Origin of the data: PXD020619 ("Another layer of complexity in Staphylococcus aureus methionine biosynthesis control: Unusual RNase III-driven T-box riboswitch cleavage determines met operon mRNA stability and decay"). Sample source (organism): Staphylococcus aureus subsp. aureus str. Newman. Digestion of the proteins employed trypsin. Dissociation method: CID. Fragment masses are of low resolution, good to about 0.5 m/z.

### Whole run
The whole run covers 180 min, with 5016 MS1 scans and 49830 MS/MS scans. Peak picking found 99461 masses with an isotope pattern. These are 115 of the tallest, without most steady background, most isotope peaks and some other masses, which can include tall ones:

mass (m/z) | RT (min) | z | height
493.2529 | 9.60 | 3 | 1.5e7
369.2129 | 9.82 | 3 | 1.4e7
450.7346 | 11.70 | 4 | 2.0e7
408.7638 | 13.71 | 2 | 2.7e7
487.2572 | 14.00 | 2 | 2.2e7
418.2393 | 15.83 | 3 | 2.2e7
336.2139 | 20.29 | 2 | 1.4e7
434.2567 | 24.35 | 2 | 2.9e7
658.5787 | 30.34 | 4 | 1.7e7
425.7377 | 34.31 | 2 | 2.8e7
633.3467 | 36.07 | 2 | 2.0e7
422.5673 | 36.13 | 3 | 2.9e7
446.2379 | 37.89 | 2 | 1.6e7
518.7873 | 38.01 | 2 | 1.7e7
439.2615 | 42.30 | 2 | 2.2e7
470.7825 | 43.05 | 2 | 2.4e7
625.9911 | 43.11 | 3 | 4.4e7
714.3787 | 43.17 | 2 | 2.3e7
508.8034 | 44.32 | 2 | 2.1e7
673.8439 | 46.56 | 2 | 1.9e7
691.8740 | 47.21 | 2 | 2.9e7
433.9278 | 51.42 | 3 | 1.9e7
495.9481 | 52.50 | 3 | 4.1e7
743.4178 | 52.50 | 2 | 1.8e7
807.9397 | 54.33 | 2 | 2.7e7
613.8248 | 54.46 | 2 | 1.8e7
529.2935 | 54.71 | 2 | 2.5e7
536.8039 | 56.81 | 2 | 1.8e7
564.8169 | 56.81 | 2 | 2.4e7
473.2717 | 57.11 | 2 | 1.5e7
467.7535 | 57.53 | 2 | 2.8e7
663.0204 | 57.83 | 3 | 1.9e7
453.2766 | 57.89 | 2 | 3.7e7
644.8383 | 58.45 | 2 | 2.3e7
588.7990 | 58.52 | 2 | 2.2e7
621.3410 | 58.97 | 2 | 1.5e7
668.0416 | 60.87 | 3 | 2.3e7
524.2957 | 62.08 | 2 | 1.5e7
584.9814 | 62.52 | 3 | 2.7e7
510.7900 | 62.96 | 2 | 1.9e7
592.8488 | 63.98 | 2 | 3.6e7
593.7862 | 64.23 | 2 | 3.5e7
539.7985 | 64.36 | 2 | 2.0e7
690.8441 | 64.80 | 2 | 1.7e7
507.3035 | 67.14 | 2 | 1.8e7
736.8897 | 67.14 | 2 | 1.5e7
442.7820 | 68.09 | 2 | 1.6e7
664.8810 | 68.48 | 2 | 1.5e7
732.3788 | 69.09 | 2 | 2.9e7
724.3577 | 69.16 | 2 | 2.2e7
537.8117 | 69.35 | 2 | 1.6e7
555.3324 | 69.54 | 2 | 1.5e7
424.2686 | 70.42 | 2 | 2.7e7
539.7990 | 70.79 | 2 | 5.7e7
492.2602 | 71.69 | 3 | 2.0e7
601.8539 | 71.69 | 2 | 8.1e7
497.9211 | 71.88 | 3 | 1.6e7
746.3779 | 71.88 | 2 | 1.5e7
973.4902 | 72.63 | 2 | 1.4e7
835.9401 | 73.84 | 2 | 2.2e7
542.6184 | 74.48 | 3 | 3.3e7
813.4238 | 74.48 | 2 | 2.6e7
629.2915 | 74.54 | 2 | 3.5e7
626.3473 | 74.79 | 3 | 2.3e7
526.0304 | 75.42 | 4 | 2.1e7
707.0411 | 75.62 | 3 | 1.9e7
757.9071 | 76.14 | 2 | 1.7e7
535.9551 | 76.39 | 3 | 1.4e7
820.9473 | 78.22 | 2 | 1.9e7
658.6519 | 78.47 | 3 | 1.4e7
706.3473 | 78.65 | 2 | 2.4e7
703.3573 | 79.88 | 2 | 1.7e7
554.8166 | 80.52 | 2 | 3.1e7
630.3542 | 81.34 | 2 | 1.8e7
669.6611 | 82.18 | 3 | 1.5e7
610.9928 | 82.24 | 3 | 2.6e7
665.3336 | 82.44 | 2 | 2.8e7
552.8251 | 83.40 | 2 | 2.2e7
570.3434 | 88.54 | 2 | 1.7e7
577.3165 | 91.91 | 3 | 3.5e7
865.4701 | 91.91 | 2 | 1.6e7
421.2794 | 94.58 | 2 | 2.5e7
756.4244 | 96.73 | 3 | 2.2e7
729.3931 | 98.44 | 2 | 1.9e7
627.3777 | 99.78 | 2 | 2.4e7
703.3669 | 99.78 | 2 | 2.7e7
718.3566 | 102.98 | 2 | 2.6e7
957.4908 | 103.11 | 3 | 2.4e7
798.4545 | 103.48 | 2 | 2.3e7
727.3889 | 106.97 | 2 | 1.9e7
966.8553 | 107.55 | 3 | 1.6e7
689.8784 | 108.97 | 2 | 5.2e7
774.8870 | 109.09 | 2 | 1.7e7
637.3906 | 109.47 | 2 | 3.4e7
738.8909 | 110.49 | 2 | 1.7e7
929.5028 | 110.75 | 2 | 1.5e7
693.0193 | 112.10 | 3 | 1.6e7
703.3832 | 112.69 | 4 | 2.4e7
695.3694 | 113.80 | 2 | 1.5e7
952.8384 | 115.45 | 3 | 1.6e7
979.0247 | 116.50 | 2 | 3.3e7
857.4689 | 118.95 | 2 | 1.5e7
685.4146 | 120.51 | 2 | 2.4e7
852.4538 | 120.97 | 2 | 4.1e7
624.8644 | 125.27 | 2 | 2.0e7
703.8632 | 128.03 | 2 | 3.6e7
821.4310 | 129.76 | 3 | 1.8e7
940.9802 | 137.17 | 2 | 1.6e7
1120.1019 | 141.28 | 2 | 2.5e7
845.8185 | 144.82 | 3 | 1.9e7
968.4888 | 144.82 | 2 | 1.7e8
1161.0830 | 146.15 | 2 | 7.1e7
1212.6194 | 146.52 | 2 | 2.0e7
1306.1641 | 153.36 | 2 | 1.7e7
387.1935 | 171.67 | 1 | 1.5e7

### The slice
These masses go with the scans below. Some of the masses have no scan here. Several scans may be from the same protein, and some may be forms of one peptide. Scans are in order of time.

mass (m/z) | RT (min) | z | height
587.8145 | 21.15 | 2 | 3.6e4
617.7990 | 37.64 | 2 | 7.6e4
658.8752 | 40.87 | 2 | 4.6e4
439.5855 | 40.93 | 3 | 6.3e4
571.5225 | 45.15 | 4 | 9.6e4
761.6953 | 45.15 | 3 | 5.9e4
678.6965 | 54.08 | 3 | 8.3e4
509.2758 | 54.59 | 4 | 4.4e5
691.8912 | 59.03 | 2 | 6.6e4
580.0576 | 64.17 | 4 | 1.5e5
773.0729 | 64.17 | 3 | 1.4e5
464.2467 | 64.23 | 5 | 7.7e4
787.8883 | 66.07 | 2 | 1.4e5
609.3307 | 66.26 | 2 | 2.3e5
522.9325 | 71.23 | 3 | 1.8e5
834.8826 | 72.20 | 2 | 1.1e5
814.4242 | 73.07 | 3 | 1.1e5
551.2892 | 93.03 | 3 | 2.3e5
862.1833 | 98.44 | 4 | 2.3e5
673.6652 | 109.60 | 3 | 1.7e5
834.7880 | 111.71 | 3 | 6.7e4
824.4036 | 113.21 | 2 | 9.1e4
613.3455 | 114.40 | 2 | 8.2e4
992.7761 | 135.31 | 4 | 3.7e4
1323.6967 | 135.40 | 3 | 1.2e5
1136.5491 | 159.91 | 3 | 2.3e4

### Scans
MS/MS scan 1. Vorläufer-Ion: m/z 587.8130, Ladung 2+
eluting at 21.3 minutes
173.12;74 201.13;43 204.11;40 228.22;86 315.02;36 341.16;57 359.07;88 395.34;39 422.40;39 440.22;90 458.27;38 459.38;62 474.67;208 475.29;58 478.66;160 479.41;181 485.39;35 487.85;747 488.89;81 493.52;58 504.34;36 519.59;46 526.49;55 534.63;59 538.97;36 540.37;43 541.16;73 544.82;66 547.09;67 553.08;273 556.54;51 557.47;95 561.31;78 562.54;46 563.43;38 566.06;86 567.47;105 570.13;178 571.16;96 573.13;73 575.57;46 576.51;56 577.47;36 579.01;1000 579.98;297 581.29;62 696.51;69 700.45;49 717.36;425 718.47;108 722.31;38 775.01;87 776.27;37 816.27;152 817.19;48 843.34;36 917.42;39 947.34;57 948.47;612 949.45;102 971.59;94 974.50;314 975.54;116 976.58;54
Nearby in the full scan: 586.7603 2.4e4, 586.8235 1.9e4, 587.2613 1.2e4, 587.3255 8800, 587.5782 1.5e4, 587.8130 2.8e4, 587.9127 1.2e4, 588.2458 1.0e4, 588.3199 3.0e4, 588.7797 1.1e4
Peptide: SIGTVHTFQGK (99%)
From: Uncharacterized protein (NWMN_0039, A0A0H3K673)
Matched peaks: 173.12 = a2 | 201.13 = b2 | 204.11 = y2 | 341.16 = b4-H2O | 359.07 = b4 | 440.22 = b5-H2O | 458.27 = b5 | 459.38 = y8^2 | 479.41 = y4 | 487.85 = y9^2 | 579.01 = precursor-H2O^2 | 696.51 = b7 | 717.36 = y6 | 718.47 = y6 M+1 | 816.27 = y7 | 817.19 = y7 M+1 | 843.34 = b8 | 917.42 = y8 | 971.59 = b9 | 974.50 = y9 | 975.54 = y9 M+1

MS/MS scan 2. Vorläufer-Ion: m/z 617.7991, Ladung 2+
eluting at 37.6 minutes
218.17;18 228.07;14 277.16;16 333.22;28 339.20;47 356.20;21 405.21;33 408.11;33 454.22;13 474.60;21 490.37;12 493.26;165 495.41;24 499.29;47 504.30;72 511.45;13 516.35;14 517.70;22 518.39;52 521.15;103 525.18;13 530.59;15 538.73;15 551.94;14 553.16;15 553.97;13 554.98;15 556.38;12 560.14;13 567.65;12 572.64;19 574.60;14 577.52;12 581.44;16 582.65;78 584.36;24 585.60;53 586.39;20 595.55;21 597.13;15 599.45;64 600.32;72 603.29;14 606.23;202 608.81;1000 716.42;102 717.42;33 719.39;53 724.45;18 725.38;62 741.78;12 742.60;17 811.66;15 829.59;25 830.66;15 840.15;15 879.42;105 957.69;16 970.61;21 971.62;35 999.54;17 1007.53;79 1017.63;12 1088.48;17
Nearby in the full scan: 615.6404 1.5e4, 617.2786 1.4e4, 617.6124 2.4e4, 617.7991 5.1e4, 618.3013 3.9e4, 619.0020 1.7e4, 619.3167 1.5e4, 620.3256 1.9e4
Peptide: QVQC[Carbamidomethyl]IIC[Carbamidomethyl]DAK (99%)
From: Uncharacterized protein (NWMN_0975, A0A0H3K805)
Matched peaks: 333.22 = y3 | 339.20 = b3-NH3 | 356.20 = b3 | 493.26 = y4 | 499.29 = b4-NH3 | 504.30 = y8^2 | 606.23 = y5 | 608.81 = precursor-H2O^2 | 719.39 = y6 | 725.38 = b6-NH3 | 879.42 = y7 | 1007.53 = y8

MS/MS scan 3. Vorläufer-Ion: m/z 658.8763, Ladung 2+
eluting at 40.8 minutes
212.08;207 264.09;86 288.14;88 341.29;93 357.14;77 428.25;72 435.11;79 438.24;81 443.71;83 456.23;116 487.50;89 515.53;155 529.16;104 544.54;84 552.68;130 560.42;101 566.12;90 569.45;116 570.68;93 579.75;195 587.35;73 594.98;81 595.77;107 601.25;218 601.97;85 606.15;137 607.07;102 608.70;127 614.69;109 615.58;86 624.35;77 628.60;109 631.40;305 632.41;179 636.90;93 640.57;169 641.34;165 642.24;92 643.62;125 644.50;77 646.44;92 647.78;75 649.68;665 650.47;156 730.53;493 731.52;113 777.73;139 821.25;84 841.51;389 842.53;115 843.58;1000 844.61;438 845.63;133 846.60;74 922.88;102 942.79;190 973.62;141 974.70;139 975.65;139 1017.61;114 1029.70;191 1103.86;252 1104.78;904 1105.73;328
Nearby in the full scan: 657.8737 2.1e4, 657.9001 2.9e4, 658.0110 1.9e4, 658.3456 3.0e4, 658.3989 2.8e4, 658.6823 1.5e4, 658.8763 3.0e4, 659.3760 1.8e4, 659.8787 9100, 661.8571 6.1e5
Peptide: TGESVIVNEIKK (99%)
From: Ribosomal protein L7Ae (rpl7AE, A0A0H3KCF6)
Matched peaks: 288.14 = b3 | 357.14 = b4-H2O | 456.23 = b5-H2O | 515.53 = y9^2 | 587.35 = b6 | 631.40 = y5 | 649.68 = precursor-H2O^2 | 730.53 = y6 | 731.52 = y6 M+1 | 843.58 = y7 | 844.61 = y7 M+1 | 942.79 = y8 | 1029.70 = y9

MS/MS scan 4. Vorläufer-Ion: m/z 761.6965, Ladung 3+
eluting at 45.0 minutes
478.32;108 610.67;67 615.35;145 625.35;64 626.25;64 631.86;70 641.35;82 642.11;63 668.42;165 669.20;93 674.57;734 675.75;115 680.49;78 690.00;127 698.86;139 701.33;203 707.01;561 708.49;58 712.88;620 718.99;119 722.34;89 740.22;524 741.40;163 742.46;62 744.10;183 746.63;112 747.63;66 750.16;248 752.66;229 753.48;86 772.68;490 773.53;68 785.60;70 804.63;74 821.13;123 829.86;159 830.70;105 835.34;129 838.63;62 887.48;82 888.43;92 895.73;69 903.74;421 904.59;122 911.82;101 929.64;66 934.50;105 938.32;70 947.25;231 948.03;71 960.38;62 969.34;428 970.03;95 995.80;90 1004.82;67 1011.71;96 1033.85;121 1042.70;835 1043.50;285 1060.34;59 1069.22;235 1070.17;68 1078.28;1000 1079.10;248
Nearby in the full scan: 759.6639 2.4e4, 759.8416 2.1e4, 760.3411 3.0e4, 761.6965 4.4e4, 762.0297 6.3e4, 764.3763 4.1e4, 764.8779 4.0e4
Peptide: KAFYDDNRPIEYGVHSKDE (99%)
From: Uncharacterized protein (NWMN_1398, A0A0H3KCU1)
Matched peaks: 478.32 = y4 | 615.35 = y5 | 625.35 = b5 | 674.57 = b17^3 | 712.88 = b18^3 | 722.34 = b6-H2O | 740.22 = b6 | 741.40 = b6 M+1 | 772.68 = y13^2 | 785.60 = b13^2 | 829.86 = y14^2 | 887.48 = y15^2 | 903.74 = b15^2 | 934.50 = y8 | 947.25 = b16^2 | 969.34 = y16^2 | 1042.70 = y17^2 | 1078.28 = y18^2

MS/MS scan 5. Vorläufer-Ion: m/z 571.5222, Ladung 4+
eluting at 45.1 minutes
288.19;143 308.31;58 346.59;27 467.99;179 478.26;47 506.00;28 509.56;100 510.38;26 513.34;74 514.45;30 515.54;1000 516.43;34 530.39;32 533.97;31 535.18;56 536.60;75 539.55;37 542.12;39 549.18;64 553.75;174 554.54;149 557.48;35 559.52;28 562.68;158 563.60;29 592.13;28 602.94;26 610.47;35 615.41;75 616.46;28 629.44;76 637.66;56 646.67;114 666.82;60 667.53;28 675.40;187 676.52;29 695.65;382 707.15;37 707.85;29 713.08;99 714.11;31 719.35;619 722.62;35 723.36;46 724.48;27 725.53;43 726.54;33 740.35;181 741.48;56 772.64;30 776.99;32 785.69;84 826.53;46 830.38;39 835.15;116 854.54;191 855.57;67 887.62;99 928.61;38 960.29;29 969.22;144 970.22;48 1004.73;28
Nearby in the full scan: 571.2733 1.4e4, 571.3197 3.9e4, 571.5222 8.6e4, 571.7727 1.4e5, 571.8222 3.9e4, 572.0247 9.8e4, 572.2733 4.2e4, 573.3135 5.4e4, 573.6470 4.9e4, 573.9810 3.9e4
The same neutral mass as scan 4, in a different charge state and at about the same time. The peaks in common include that scan's b6, b13^2, y4, y5, y13^2, y15^2 and y16^2.
Peptide: KAFYDDNRPIEYGVHSKDE (99%)
From: Uncharacterized protein (NWMN_1398, A0A0H3KCU1)
Matched peaks: 467.99 = y8^2 | 478.26 = y4 | 509.56 = y13-H2O^3 | 515.54 = y13^3 | 553.75 = y14^3 | 615.41 = y5 | 616.46 = y5 M+1 | 646.67 = y16^3 | 675.40 = b11^2 | 695.65 = y17^3 | 719.35 = y18^3 | 740.35 = b6 | 741.48 = b6 M+1 | 772.64 = y13^2 | 785.69 = b13^2 | 835.15 = b14^2 | 854.54 = b7 | 855.57 = b7 M+1 | 887.62 = y15^2 | 969.22 = y16^2

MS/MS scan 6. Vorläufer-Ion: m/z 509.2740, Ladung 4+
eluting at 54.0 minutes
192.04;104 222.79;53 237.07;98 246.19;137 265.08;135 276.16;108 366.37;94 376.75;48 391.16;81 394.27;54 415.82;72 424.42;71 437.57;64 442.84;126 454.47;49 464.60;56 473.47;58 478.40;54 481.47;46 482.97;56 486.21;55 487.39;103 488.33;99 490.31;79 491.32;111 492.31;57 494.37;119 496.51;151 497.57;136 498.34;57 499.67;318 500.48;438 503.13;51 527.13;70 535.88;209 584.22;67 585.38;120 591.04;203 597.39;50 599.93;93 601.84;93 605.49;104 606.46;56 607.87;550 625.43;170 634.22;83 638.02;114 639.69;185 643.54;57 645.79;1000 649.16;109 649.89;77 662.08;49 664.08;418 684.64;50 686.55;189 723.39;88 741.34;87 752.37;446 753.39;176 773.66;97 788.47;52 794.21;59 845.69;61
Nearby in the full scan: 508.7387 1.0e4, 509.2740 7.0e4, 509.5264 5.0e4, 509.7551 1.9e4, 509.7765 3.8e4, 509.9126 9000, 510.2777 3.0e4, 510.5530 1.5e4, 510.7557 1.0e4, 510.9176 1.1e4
Peptide: VNAHLQTTVPHIYAAGDVK (98%)
From: Pyridine nucleotide-disulfide oxidoreductase (NWMN_0557, A0A0H3KB76)
Matched peaks: 246.19 = y2 | 482.97 = b9^2 | 487.39 = y9^2 | 535.88 = y10^2 | 585.38 = y11^2 | 599.93 = b11^2 | 607.87 = y17^3 | 645.79 = y18^3 | 686.55 = y13^2 | 723.39 = y7 | 773.66 = b14^2

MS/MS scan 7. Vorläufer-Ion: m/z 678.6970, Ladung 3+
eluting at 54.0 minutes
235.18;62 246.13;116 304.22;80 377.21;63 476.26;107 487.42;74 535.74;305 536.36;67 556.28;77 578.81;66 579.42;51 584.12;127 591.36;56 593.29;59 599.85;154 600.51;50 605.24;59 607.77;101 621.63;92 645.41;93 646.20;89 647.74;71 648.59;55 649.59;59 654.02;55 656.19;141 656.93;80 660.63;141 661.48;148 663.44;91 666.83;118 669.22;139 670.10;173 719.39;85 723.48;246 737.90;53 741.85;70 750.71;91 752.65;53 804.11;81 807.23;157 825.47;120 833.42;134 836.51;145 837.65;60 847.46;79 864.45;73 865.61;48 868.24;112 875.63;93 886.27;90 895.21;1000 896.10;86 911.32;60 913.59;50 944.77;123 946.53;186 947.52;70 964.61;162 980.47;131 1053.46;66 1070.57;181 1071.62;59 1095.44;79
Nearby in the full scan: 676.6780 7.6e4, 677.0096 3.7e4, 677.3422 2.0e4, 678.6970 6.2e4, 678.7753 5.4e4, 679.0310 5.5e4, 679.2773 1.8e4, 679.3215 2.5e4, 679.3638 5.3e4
The same neutral mass as scan 6, at another charge and at about the same time. Recurring here: that scan's b11^2, y2, y7, y9^2 and y10^2.
Peptide: VNAHLQTTVPHIYAAGDVK (99%)
From: Pyridine nucleotide-disulfide oxidoreductase (NWMN_0557, A0A0H3KB76)
Matched peaks: 246.13 = y2 | 487.42 = y9^2 | 535.74 = y10^2 | 584.12 = y16^3 | 599.85 = b11^2 | 645.41 = b6-H2O | 663.44 = b6 | 723.48 = y7 | 737.90 = b13^2 | 750.71 = y14^2 | 807.23 = y15^2 | 836.51 = y8 | 847.46 = b8-H2O | 875.63 = y16^2 | 895.21 = b17^2 | 911.32 = y17^2 | 944.77 = b18^2 | 946.53 = b9-H2O | 947.52 = b9-H2O M+1 | 964.61 = b9 | 1070.57 = y10 | 1071.62 = y10 M+1

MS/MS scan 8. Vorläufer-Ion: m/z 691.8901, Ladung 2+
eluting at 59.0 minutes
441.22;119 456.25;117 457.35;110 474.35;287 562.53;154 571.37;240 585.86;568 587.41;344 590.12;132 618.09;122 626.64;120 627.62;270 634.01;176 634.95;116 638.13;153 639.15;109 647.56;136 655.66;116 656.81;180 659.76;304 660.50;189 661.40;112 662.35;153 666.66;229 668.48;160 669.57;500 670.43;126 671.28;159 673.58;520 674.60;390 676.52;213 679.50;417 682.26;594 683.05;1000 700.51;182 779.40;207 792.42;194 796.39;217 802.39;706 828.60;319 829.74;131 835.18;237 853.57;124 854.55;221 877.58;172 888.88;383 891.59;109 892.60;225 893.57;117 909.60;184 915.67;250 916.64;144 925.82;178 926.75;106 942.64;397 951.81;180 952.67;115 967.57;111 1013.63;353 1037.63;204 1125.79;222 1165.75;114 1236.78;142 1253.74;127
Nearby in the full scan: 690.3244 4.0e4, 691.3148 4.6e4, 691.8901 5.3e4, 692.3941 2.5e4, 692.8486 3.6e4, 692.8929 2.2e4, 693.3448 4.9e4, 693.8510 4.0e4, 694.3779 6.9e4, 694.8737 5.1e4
Peptide: AGLQANQLLQQAK (99%)
From: Aminotransferase, class V (NWMN_1610, A0A0H3KDB3)
Matched peaks: 441.22 = b5 | 456.25 = y4-H2O | 474.35 = y4 | 571.37 = y10^2 | 587.41 = y5 | 683.05 = precursor-H2O^2 | 700.51 = y6 | 779.40 = b8-NH3 | 796.39 = b8 | 828.60 = y7 | 829.74 = y7 M+1 | 891.59 = b9-H2O | 892.60 = b9-NH3 | 893.57 = b9-NH3 M+1 | 909.60 = b9 | 942.64 = y8 | 1013.63 = y9 | 1037.63 = b10 | 1165.75 = b11 | 1236.78 = b12

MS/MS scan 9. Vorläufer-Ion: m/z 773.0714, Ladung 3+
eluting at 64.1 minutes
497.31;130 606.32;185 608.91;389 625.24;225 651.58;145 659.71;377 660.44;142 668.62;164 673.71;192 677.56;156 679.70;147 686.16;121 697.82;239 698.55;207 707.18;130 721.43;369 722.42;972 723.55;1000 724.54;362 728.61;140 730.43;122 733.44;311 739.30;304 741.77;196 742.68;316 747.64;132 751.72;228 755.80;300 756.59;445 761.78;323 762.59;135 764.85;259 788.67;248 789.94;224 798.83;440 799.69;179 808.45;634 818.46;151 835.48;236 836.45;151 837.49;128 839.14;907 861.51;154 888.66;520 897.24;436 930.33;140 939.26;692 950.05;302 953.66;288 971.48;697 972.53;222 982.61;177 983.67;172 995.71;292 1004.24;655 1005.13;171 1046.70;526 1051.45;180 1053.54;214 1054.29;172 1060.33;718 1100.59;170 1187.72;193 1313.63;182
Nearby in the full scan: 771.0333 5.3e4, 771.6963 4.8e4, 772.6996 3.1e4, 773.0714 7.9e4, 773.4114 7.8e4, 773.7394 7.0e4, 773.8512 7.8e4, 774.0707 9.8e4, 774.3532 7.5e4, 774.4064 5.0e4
Peptide: IIGHNDKGELNGSFLPLAHER (90%)
From: Conserved virulence factor B (cvfB, Q99U93)
Matched peaks: 625.24 = y5 or b12^2 | 668.62 = b13^2 or y12-H2O^2 | 677.56 = y12^2 | 697.82 = y19^3 | 722.42 = y6 | 741.77 = y13^2 or b14^2 | 798.83 = b15^2 | 818.46 = b8-NH3 or y7-NH3 | 835.48 = y7 or b8 | 939.26 = b18^2 | 982.61 = y8

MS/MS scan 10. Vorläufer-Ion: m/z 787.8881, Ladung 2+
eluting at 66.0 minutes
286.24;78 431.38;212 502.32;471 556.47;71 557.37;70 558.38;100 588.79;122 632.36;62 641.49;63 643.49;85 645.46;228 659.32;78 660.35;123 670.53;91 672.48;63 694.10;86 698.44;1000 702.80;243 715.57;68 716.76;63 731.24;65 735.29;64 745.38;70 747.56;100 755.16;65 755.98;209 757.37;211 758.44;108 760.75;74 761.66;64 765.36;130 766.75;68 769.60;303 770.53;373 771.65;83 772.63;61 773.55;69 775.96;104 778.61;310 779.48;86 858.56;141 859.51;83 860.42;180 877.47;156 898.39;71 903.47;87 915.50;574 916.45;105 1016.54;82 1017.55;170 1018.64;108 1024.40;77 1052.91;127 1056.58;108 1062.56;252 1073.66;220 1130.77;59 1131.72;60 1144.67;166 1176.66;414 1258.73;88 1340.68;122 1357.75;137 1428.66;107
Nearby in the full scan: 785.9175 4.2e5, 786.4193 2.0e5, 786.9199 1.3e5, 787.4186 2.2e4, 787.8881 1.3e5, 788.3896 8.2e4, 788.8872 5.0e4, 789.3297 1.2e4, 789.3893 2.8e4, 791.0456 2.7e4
Peptide: GIDLNM[Oxidation]GC[Carbamidomethyl]PVANVAK (99%)
From: Probable tRNA-dihydrouridine synthase (dus, P67716)
Matched peaks: 286.24 = b3 | 431.38 = y4 | 502.32 = y5 | 588.79 = y11^2 | 632.36 = a6 | 643.49 = b6-NH3 | 645.46 = y12^2 | 660.35 = b6 | 694.10 = y13-H2O^2 | 698.44 = y7 | 778.61 = precursor-H2O^2 | 858.56 = y8 | 859.51 = y8 M+1 | 860.42 = b8-NH3 | 877.47 = b8 | 915.50 = y9 | 916.45 = y9 M+1 | 1056.58 = b10-NH3 | 1062.56 = y10 | 1073.66 = b10 | 1144.67 = b11 | 1176.66 = y11 | 1258.73 = b12 | 1340.68 = b13-NH3 | 1357.75 = b13 | 1428.66 = b14

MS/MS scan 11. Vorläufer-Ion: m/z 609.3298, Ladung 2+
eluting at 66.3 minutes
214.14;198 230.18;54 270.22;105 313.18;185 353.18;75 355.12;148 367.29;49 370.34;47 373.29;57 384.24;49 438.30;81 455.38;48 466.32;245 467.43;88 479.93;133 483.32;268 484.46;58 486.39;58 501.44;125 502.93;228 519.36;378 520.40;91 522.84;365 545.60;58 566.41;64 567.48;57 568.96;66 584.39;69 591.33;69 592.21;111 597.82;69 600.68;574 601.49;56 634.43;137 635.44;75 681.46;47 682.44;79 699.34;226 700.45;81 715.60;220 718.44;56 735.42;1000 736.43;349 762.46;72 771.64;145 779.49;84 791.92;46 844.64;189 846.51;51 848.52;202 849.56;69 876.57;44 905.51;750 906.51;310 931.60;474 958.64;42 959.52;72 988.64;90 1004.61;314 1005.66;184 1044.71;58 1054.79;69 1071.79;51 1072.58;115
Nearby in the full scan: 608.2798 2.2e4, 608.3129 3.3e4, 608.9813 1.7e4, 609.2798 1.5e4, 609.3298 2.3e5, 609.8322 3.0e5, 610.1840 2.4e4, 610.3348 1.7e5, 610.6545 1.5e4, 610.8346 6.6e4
Peptide: VNVGITDPGFAK (99%)
From: Ribosomal protein L7Ae (rpl7AE, A0A0H3KCF6)
Matched peaks: 214.14 = b2 | 313.18 = b3 | 353.18 = b4-NH3 | 370.34 = b4 | 455.38 = a5 | 466.32 = b5-NH3 | 467.43 = b5-NH3 M+1 | 483.32 = b5 | 484.46 = b5 M+1 | 502.93 = y10^2 | 519.36 = y5 | 520.40 = y5 M+1 | 566.41 = b6-H2O | 584.39 = b6 | 600.68 = precursor-H2O^2 | 634.43 = y6 | 635.44 = y6 M+1 | 681.46 = b7-H2O | 682.44 = b7-NH3 | 699.34 = b7 | 700.45 = b7 M+1 | 718.44 = y7-NH3 | 735.42 = y7 | 736.43 = y7 M+1 | 779.49 = b8-NH3 | 848.52 = y8 | 849.56 = y8 M+1 | 905.51 = y9 | 906.51 = y9 M+1 | 1004.61 = y10 | 1005.66 = y10 M+1

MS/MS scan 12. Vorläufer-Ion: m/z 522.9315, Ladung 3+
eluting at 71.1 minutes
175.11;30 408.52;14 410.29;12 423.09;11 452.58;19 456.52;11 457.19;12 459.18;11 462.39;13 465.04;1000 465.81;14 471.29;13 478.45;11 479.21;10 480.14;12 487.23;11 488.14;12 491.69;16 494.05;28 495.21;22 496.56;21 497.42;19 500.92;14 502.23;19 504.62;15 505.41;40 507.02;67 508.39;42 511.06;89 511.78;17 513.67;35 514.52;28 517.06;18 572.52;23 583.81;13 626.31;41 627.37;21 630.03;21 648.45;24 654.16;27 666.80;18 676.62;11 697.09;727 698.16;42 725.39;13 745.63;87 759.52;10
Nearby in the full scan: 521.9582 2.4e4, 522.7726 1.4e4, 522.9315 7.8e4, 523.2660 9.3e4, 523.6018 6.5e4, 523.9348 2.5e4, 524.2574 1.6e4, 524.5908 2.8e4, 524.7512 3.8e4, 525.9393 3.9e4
Peptide: SSPEAIKEVFNMSK (99%)
From: Conserved virulence factor B (cvfB, Q99U93)
Matched peaks: 175.11 = b2 | 465.04 = y12^3 | 494.05 = y13^3 | 626.31 = y5 | 627.37 = y5 M+1 | 648.45 = y11^2 | 697.09 = y12^2

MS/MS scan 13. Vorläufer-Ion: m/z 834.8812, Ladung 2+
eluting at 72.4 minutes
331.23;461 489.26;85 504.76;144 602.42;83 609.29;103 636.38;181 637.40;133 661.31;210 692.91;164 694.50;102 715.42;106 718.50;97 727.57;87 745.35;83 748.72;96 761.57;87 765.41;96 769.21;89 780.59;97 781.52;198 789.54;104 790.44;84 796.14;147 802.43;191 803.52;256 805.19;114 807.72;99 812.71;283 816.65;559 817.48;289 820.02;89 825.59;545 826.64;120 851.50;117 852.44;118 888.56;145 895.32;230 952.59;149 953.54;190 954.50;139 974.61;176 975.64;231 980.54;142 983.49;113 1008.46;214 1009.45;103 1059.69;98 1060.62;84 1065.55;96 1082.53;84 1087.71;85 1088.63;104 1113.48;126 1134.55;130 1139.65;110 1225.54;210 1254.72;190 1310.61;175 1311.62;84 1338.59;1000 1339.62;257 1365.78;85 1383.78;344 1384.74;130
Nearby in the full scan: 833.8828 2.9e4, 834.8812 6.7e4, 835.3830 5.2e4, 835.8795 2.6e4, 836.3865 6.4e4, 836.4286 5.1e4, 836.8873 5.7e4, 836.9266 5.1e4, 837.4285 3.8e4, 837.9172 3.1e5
Peptide: M[Oxidation]YGGT[Dehydrated]C[Carbamidomethyl]INIGC[Carbamidomethyl]IPSK (75%)
From: Pyridine nucleotide-disulfide oxidoreductase (NWMN_0557, A0A0H3KB76), if the peptide is right
Matched peaks: 331.23 = y3 | 661.31 = y6 | 761.57 = y14^2 | 825.59 = precursor-H2O^2 | 888.56 = y8 | 895.32 = b8 | 1008.46 = b9 | 1009.45 = b9 M+1 | 1065.55 = b10 | 1225.54 = b11 | 1310.61 = a12 | 1338.59 = b12 | 1339.62 = b12 M+1

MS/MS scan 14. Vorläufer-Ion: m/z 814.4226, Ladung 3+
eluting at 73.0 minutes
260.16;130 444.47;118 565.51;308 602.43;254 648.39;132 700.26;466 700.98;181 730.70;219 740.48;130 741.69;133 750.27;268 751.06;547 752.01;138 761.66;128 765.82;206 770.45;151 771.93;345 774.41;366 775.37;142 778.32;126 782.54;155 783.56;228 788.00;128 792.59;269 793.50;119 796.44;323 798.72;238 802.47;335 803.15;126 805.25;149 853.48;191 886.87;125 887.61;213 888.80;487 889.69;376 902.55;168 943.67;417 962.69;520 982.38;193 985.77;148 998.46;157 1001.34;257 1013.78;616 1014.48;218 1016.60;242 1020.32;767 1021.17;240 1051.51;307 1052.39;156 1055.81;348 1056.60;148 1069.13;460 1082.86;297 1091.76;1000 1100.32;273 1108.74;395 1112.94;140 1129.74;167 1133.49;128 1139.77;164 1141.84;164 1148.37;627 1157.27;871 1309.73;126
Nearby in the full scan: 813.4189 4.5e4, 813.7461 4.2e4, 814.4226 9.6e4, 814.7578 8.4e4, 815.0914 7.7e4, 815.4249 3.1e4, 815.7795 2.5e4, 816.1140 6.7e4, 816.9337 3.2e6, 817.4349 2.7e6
Peptide: KPNTDLALENTDIELGDRGEIK (99%)
From: Pyridine nucleotide-disulfide oxidoreductase (NWMN_0557, A0A0H3KB76)
Matched peaks: 260.16 = y2 | 444.47 = y8^2 | 565.51 = y10^2 | 602.43 = y5 | 730.70 = y13^2 | 740.48 = b7 | 771.93 = y21^3 | 774.41 = y7 | 775.37 = y7 M+1 | 778.32 = b14^2 | 853.48 = b8 | 886.87 = y16^2 | 887.61 = y8 | 943.67 = y17^2 | 982.38 = b9 | 998.46 = b18^2 or y9-H2O | 1001.34 = y18^2 | 1016.60 = y9 | 1051.51 = y19^2 | 1091.76 = b20^2 | 1108.74 = y20^2 | 1129.74 = y10 | 1148.37 = b21^2 | 1157.27 = y21^2

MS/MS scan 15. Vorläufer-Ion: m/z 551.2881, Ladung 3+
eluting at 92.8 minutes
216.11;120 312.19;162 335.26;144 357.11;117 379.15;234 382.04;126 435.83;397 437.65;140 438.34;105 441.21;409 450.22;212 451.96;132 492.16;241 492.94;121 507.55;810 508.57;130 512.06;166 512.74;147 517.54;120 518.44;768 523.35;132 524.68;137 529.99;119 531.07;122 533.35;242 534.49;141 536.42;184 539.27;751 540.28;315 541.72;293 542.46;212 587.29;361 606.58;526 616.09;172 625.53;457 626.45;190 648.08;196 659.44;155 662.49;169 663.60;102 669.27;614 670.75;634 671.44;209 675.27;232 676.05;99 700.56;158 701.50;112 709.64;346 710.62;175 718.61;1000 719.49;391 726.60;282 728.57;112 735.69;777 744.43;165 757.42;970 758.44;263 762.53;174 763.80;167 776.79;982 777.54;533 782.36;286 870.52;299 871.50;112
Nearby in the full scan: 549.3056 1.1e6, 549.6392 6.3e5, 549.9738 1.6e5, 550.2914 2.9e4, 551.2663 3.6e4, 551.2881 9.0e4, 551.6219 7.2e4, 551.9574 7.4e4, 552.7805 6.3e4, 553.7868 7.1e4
Peptide: no reliable match

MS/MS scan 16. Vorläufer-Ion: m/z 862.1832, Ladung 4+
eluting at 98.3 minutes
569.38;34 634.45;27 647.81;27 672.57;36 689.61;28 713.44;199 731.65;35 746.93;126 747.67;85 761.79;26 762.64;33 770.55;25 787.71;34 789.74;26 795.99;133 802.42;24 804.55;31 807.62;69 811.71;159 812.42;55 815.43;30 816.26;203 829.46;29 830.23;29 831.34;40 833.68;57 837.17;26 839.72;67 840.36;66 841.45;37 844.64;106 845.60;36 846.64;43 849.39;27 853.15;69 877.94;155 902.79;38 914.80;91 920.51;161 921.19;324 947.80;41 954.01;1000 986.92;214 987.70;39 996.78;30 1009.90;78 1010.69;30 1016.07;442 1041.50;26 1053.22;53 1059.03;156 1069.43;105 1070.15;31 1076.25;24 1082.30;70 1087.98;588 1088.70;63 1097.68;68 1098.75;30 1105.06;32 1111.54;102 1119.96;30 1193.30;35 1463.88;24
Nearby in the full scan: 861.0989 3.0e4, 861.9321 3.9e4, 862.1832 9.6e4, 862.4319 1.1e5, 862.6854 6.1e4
Peptide: LASESVVENMFTPVHDDNLKNEVIEAKPYR isolated at M+1 (40%); LASESVVENMFTPVHDDNLKN[Deamidated]EVIEAKPYR (25%); LASESVVENMFTPVHDDN[Deamidated]LKNEVIEAKPYR (20%)
The 1 Da shift has two readings: isotope or deamidation.
From: Conserved virulence factor B (cvfB, Q99U93), if the peptide is right
Matched peaks (best match): 569.38 = b6-H2O | 634.45 = y5 | 713.44 = y18^3 | 746.93 = y19^3 | 795.99 = y20^3 | 815.43 = b8 | 914.80 = y23-H2O^3 or y23-NH3^3 | 920.51 = y23^3 | 986.92 = y25^3 | 1069.43 = y18^2 | 1087.98 = y28^3 | 1111.54 = y29^3 | 1193.30 = y20^2

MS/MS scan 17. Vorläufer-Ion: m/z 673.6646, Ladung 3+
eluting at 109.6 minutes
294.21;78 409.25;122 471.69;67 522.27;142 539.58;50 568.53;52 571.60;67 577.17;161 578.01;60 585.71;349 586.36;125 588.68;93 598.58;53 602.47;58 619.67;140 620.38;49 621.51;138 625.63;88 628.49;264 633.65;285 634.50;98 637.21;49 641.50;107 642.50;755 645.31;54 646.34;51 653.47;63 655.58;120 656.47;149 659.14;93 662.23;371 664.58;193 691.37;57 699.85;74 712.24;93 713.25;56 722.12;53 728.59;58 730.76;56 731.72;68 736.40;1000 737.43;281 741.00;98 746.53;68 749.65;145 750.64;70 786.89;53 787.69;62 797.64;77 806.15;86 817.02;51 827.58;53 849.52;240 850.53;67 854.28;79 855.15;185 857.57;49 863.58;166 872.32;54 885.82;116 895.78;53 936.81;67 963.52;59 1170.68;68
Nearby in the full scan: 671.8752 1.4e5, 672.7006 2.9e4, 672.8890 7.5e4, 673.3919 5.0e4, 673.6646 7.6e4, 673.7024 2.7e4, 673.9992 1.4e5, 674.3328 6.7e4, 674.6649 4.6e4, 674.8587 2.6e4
Peptide: NYHLLADDNNIDVLDFK (99%)
From: Pyridine nucleotide-disulfide oxidoreductase (NWMN_0557, A0A0H3KB76)
Matched peaks: 294.21 = y2 | 409.25 = y3 | 471.69 = b8^2 | 522.27 = y4 | 539.58 = y9^2 | 585.71 = b10^2 | 621.51 = y5 | 641.50 = b5 | 642.50 = b11^2 | 699.85 = b12^2 | 712.24 = b6 | 713.25 = b6 M+1 | 736.40 = y6 | 737.43 = y6 M+1 | 746.53 = y13^2 | 749.65 = b13^2 | 806.15 = b14^2 | 827.58 = b7 | 849.52 = y7 | 850.53 = y7 M+1 | 863.58 = b15^2 | 963.52 = y8 | 1170.68 = b10

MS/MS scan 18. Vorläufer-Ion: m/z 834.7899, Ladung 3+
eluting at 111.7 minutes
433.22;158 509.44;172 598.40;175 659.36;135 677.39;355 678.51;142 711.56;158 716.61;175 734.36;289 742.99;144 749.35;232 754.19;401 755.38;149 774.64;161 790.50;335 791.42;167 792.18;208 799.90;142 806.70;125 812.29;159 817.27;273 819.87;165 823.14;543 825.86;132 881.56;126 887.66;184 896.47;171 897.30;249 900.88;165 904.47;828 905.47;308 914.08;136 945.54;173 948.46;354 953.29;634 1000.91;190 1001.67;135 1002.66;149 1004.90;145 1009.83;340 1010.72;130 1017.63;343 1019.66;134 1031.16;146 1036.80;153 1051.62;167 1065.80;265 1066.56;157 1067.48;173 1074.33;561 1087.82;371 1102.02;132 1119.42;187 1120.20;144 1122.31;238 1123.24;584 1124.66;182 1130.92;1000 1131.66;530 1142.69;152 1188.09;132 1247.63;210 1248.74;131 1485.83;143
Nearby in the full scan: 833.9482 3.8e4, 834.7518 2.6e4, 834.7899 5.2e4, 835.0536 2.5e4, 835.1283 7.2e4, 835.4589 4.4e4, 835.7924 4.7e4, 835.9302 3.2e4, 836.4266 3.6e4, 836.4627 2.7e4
Peptide: ELIEILDKSTLTEINIEDTKGK (99%)
From: Biotin carboxyl carrier protein of acetyl-CoA carboxylase (accB, A0A0H3K8R5)
Matched peaks: 433.22 = y4 | 509.44 = y9^2 | 598.40 = b5 | 659.36 = y6-H2O | 677.39 = y6 | 678.51 = y6 M+1 | 711.56 = b6 | 716.61 = y19^3 | 754.19 = y20^3 | 790.50 = y7 | 791.42 = y7 M+1 | 799.90 = b14^2 | 896.47 = y16^2 | 904.47 = y8 | 905.47 = y8 M+1 | 953.29 = y17^2 | 1009.83 = y18^2 | 1017.63 = y9 | 1074.33 = y19^2 | 1124.66 = b10-H2O | 1130.92 = y20^2 | 1142.69 = b10 | 1247.63 = y11 | 1248.74 = y11 M+1 | 1485.83 = b13

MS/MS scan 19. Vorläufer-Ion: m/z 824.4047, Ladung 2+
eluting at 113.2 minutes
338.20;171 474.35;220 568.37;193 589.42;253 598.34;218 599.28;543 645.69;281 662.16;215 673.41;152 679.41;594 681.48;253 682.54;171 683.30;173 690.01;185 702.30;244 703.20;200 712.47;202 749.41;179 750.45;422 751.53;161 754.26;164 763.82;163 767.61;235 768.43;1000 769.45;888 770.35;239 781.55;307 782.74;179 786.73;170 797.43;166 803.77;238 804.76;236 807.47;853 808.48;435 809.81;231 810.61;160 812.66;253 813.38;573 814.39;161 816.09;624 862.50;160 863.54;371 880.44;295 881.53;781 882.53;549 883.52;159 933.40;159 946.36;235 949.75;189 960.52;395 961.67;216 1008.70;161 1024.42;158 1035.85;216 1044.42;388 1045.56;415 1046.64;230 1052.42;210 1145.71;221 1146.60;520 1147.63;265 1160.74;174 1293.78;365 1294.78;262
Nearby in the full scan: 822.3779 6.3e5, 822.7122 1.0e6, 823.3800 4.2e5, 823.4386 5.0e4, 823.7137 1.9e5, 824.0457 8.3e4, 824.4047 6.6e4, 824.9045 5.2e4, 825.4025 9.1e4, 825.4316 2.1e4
Peptide: GGLQFTYISLDDYR (99%)
From: Pyridine nucleotide-disulfide oxidoreductase (NWMN_0557, A0A0H3KB76)
Matched peaks: 338.20 = y2 or b4-H2O | 568.37 = y4 | 681.48 = y5 | 749.41 = b7-H2O | 750.45 = b7-NH3 or y6-H2O | 767.61 = y12^2 or b7 | 768.43 = y6 | 862.50 = b8-H2O | 880.44 = b8 | 881.53 = y7 | 882.53 = y7 M+1 | 1044.42 = y8 | 1145.71 = y9

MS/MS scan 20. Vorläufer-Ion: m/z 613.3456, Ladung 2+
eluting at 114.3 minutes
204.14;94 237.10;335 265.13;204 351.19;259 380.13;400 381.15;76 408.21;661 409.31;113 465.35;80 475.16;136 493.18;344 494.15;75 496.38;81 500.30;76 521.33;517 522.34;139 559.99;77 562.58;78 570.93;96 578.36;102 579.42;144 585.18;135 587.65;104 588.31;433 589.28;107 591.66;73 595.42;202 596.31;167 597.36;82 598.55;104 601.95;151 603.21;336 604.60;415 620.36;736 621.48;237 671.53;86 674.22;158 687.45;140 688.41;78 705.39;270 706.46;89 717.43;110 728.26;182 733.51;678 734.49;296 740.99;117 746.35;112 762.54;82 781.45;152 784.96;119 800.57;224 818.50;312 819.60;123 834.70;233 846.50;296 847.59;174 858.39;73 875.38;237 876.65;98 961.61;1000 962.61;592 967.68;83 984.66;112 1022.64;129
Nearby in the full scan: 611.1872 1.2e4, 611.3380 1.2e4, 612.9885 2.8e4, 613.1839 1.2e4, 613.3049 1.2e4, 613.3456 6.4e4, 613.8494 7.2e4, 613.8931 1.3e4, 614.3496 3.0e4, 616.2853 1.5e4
Peptide: TYDLIVIGFGK (99%)
From: Pyridine nucleotide-disulfide oxidoreductase (NWMN_0557, A0A0H3KB76)
Matched peaks: 204.14 = y2 | 237.10 = a2 | 265.13 = b2 | 351.19 = y3 | 380.13 = b3 | 381.15 = b3 M+1 | 408.21 = y4 | 409.31 = y4 M+1 | 475.16 = b4-H2O | 493.18 = b4 | 494.15 = b4 M+1 | 521.33 = y5 | 522.34 = y5 M+1 | 578.36 = a5 | 588.31 = b5-H2O | 589.28 = b5-H2O M+1 | 604.60 = precursor-H2O^2 | 620.36 = y6 | 621.48 = y6 M+1 | 687.45 = b6-H2O | 688.41 = b6-H2O M+1 | 705.39 = b6 | 706.46 = b6 M+1 | 733.51 = y7 | 734.49 = y7 M+1 | 818.50 = b7 | 819.60 = b7 M+1 | 846.50 = y8 | 847.59 = y8 M+1 | 858.39 = b8-NH3 | 875.38 = b8 | 961.61 = y9 | 962.61 = y9 M+1 | 1022.64 = b9

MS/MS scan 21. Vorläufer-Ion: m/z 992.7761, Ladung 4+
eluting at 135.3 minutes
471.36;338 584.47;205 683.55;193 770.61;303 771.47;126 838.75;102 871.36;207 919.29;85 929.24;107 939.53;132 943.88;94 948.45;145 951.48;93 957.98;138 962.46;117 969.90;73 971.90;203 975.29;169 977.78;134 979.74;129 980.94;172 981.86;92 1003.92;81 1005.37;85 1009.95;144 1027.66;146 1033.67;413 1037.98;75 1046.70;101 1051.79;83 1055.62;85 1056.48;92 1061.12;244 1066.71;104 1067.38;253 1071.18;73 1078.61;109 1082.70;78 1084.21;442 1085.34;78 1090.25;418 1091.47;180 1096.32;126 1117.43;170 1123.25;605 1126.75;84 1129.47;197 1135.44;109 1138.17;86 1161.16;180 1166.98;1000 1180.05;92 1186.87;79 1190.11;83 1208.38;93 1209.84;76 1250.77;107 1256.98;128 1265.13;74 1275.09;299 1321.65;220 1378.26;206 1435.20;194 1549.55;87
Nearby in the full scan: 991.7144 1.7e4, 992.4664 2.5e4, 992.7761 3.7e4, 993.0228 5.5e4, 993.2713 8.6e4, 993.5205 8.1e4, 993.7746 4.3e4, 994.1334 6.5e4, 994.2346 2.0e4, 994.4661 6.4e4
Peptide: SNTEVNLLDQHDDIVDSITAPHIIINTGATSVIPNIK (99%)
From: Pyridine nucleotide-disulfide oxidoreductase (NWMN_0557, A0A0H3KB76)
Matched peaks: 471.36 = y4 | 584.47 = y5 | 683.55 = y6 | 770.61 = y7 | 771.47 = y7 M+1 | 948.45 = b17^2 | 980.94 = y19^2 | 1005.37 = b18^2 | 1033.67 = y29^3 or b29^3 | 1046.70 = b19-H2O^2 | 1055.62 = b19^2 | 1071.18 = y30^3 | 1082.70 = y11-H2O | 1138.17 = y22^2 | 1166.98 = b33^3 | 1180.05 = y33^3 | 1208.38 = b22^2 | 1549.55 = y29^2 or b29^2

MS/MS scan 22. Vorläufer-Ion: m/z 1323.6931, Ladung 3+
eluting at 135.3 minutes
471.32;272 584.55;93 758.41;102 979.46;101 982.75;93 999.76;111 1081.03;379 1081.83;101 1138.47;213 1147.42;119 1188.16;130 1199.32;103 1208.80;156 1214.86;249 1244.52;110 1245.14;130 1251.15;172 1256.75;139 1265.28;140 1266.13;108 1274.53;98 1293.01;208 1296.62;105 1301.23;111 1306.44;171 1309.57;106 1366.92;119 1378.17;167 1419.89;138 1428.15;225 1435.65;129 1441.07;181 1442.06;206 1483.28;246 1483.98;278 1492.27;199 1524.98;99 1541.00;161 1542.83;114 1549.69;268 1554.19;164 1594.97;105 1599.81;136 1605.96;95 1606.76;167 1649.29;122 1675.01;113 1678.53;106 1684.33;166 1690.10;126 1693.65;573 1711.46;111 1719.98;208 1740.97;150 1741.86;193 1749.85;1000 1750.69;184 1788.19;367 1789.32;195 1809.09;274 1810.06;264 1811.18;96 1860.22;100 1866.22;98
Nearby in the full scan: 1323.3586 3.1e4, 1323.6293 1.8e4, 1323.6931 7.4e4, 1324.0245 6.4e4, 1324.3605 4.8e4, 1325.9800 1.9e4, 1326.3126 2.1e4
Peptide: SNTEVNLLDQ[Deamidated]HDDIVDSITAPHIIINTGATSVIPNIK (45%); SNTEVNLLDQHDDIVDSITAPHIIIN[Deamidated]TGATSVIPNIK (25%); SNTEVNLLDQHDDIVDSITAPHIIINTGATSVIPNIK isolated at M+1 (10%); SNTEVN[Deamidated]LLDQHDDIVDSITAPHIIINTGATSVIPNIK (5%)
The 1 Da shift has two readings: isotope or deamidation.
From: Pyridine nucleotide-disulfide oxidoreductase (NWMN_0557, A0A0H3KB76)
Matched peaks (best match): 471.32 = y4 | 584.55 = y5 | 758.41 = b7 | 982.75 = y10-NH3 | 999.76 = y10 | 1081.03 = y21^2 | 1138.47 = y22^2 | 1147.42 = y32^3 | 1188.16 = y23^2 | 1208.80 = b22^2 | 1214.86 = y12 | 1244.52 = y24^2 | 1265.28 = b23^2 | 1293.01 = y25-H2O^2 | 1428.15 = y27^2 | 1435.65 = b26^2 | 1441.07 = y14 | 1541.00 = b29-H2O^2 or y29-H2O^2 | 1554.19 = y15 | 1606.76 = y30^2 | 1693.65 = b32^2 | 1719.98 = y32^2 | 1749.85 = b33^2 | 1788.19 = y17 | 1789.32 = y17 M+1

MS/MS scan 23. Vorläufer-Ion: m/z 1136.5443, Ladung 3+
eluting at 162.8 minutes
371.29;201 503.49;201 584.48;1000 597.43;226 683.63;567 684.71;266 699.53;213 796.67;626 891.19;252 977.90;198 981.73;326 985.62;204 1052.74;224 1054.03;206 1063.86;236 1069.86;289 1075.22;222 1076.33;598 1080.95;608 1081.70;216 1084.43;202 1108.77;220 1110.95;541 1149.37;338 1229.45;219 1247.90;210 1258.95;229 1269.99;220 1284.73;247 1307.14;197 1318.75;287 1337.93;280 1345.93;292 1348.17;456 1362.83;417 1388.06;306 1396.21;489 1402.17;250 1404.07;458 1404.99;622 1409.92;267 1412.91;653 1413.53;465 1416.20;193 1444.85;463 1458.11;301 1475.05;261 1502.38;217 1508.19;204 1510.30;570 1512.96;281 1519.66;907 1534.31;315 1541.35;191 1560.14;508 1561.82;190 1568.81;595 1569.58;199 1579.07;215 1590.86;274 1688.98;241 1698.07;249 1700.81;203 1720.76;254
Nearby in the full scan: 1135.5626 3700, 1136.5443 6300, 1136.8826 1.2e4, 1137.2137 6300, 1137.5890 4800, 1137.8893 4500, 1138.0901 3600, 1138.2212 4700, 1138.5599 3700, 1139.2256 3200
Peptide: no reliable match

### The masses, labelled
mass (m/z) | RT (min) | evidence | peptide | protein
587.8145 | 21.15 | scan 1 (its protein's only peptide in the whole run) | SIGTVHTFQGK | Uncharacterized protein (A0A0H3K673) (rests on one peptide)
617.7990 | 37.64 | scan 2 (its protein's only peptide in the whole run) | QVQC[Carbamidomethyl]IIC[Carbamidomethyl]DAK | Uncharacterized protein (A0A0H3K805) (rests on one peptide)
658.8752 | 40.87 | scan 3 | TGESVIVNEIKK | rpl7AE
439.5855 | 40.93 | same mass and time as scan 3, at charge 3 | TGESVIVNEIKK | rpl7AE
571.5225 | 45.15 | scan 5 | KAFYDDNRPIEYGVHSKDE | Uncharacterized protein (A0A0H3KCU1)
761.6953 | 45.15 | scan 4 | KAFYDDNRPIEYGVHSKDE | Uncharacterized protein (A0A0H3KCU1)
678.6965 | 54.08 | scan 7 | VNAHLQTTVPHIYAAGDVK | Pyridine nucleotide-disulfide oxidoreductase (A0A0H3KB76)
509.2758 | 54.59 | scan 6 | VNAHLQTTVPHIYAAGDVK | Pyridine nucleotide-disulfide oxidoreductase (A0A0H3KB76)
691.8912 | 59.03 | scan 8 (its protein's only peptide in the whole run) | AGLQANQLLQQAK | Aminotransferase, class V (A0A0H3KDB3) (rests on one peptide)
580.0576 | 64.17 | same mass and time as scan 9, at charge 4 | IIGHNDKGELNGSFLPLAHER | cvfB
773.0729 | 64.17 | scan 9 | IIGHNDKGELNGSFLPLAHER | cvfB
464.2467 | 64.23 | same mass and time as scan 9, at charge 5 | IIGHNDKGELNGSFLPLAHER | cvfB
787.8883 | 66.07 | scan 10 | GIDLNM[Oxidation]GC[Carbamidomethyl]PVANVAK | dus
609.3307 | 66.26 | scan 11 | VNVGITDPGFAK | rpl7AE
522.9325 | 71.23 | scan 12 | SSPEAIKEVFNMSK | cvfB
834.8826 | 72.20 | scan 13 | M[Oxidation]YGGT[Dehydrated]C[Carbamidomethyl]INIGC[Carbamidomethyl]IPSK (uncertain) | Pyridine nucleotide-disulfide oxidoreductase (A0A0H3KB76), if the peptide is right
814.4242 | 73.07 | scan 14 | KPNTDLALENTDIELGDRGEIK | Pyridine nucleotide-disulfide oxidoreductase (A0A0H3KB76)
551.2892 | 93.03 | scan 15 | not assigned | -
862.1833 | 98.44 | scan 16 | LASESVVENMFTPVHDDNLKNEVIEAKPYR isolated at M+1 (only a guess) | cvfB, if the peptide is right
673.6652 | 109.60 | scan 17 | NYHLLADDNNIDVLDFK | Pyridine nucleotide-disulfide oxidoreductase (A0A0H3KB76)
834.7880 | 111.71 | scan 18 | ELIEILDKSTLTEINIEDTKGK | accB
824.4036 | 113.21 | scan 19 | GGLQFTYISLDDYR | Pyridine nucleotide-disulfide oxidoreductase (A0A0H3KB76)
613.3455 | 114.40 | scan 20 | TYDLIVIGFGK | Pyridine nucleotide-disulfide oxidoreductase (A0A0H3KB76)
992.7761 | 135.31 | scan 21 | SNTEVNLLDQHDDIVDSITAPHIIINTGATSVIPNIK | Pyridine nucleotide-disulfide oxidoreductase (A0A0H3KB76)
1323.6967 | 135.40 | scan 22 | SNTEVNLLDQ[Deamidated]HDDIVDSITAPHIIINTGATSVIPNIK (uncertain) | Pyridine nucleotide-disulfide oxidoreductase (A0A0H3KB76)
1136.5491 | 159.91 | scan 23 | not assigned | -

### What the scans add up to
- Scans 3 and 11: 2 peptides of Ribosomal protein L7Ae (rpl7AE, A0A0H3KCF6). These scans cover residues 21-32 and 82-93 of its 105 residues.
- Scans 6, 7, 14, 17, 19, 20, 21 and 22: 6 peptides of Pyridine nucleotide-disulfide oxidoreductase (NWMN_0557, A0A0H3KB76). These scans cover residues 3-13, 82-98, 103-139 and 255-309 of its 440 residues. Scan 13 may belong here too.
- Scans 9 and 12: 2 peptides of Conserved virulence factor B (cvfB, Q99U93). These scans cover residues 205-225 and 250-263 of its 300 residues. Scan 16 may belong here too.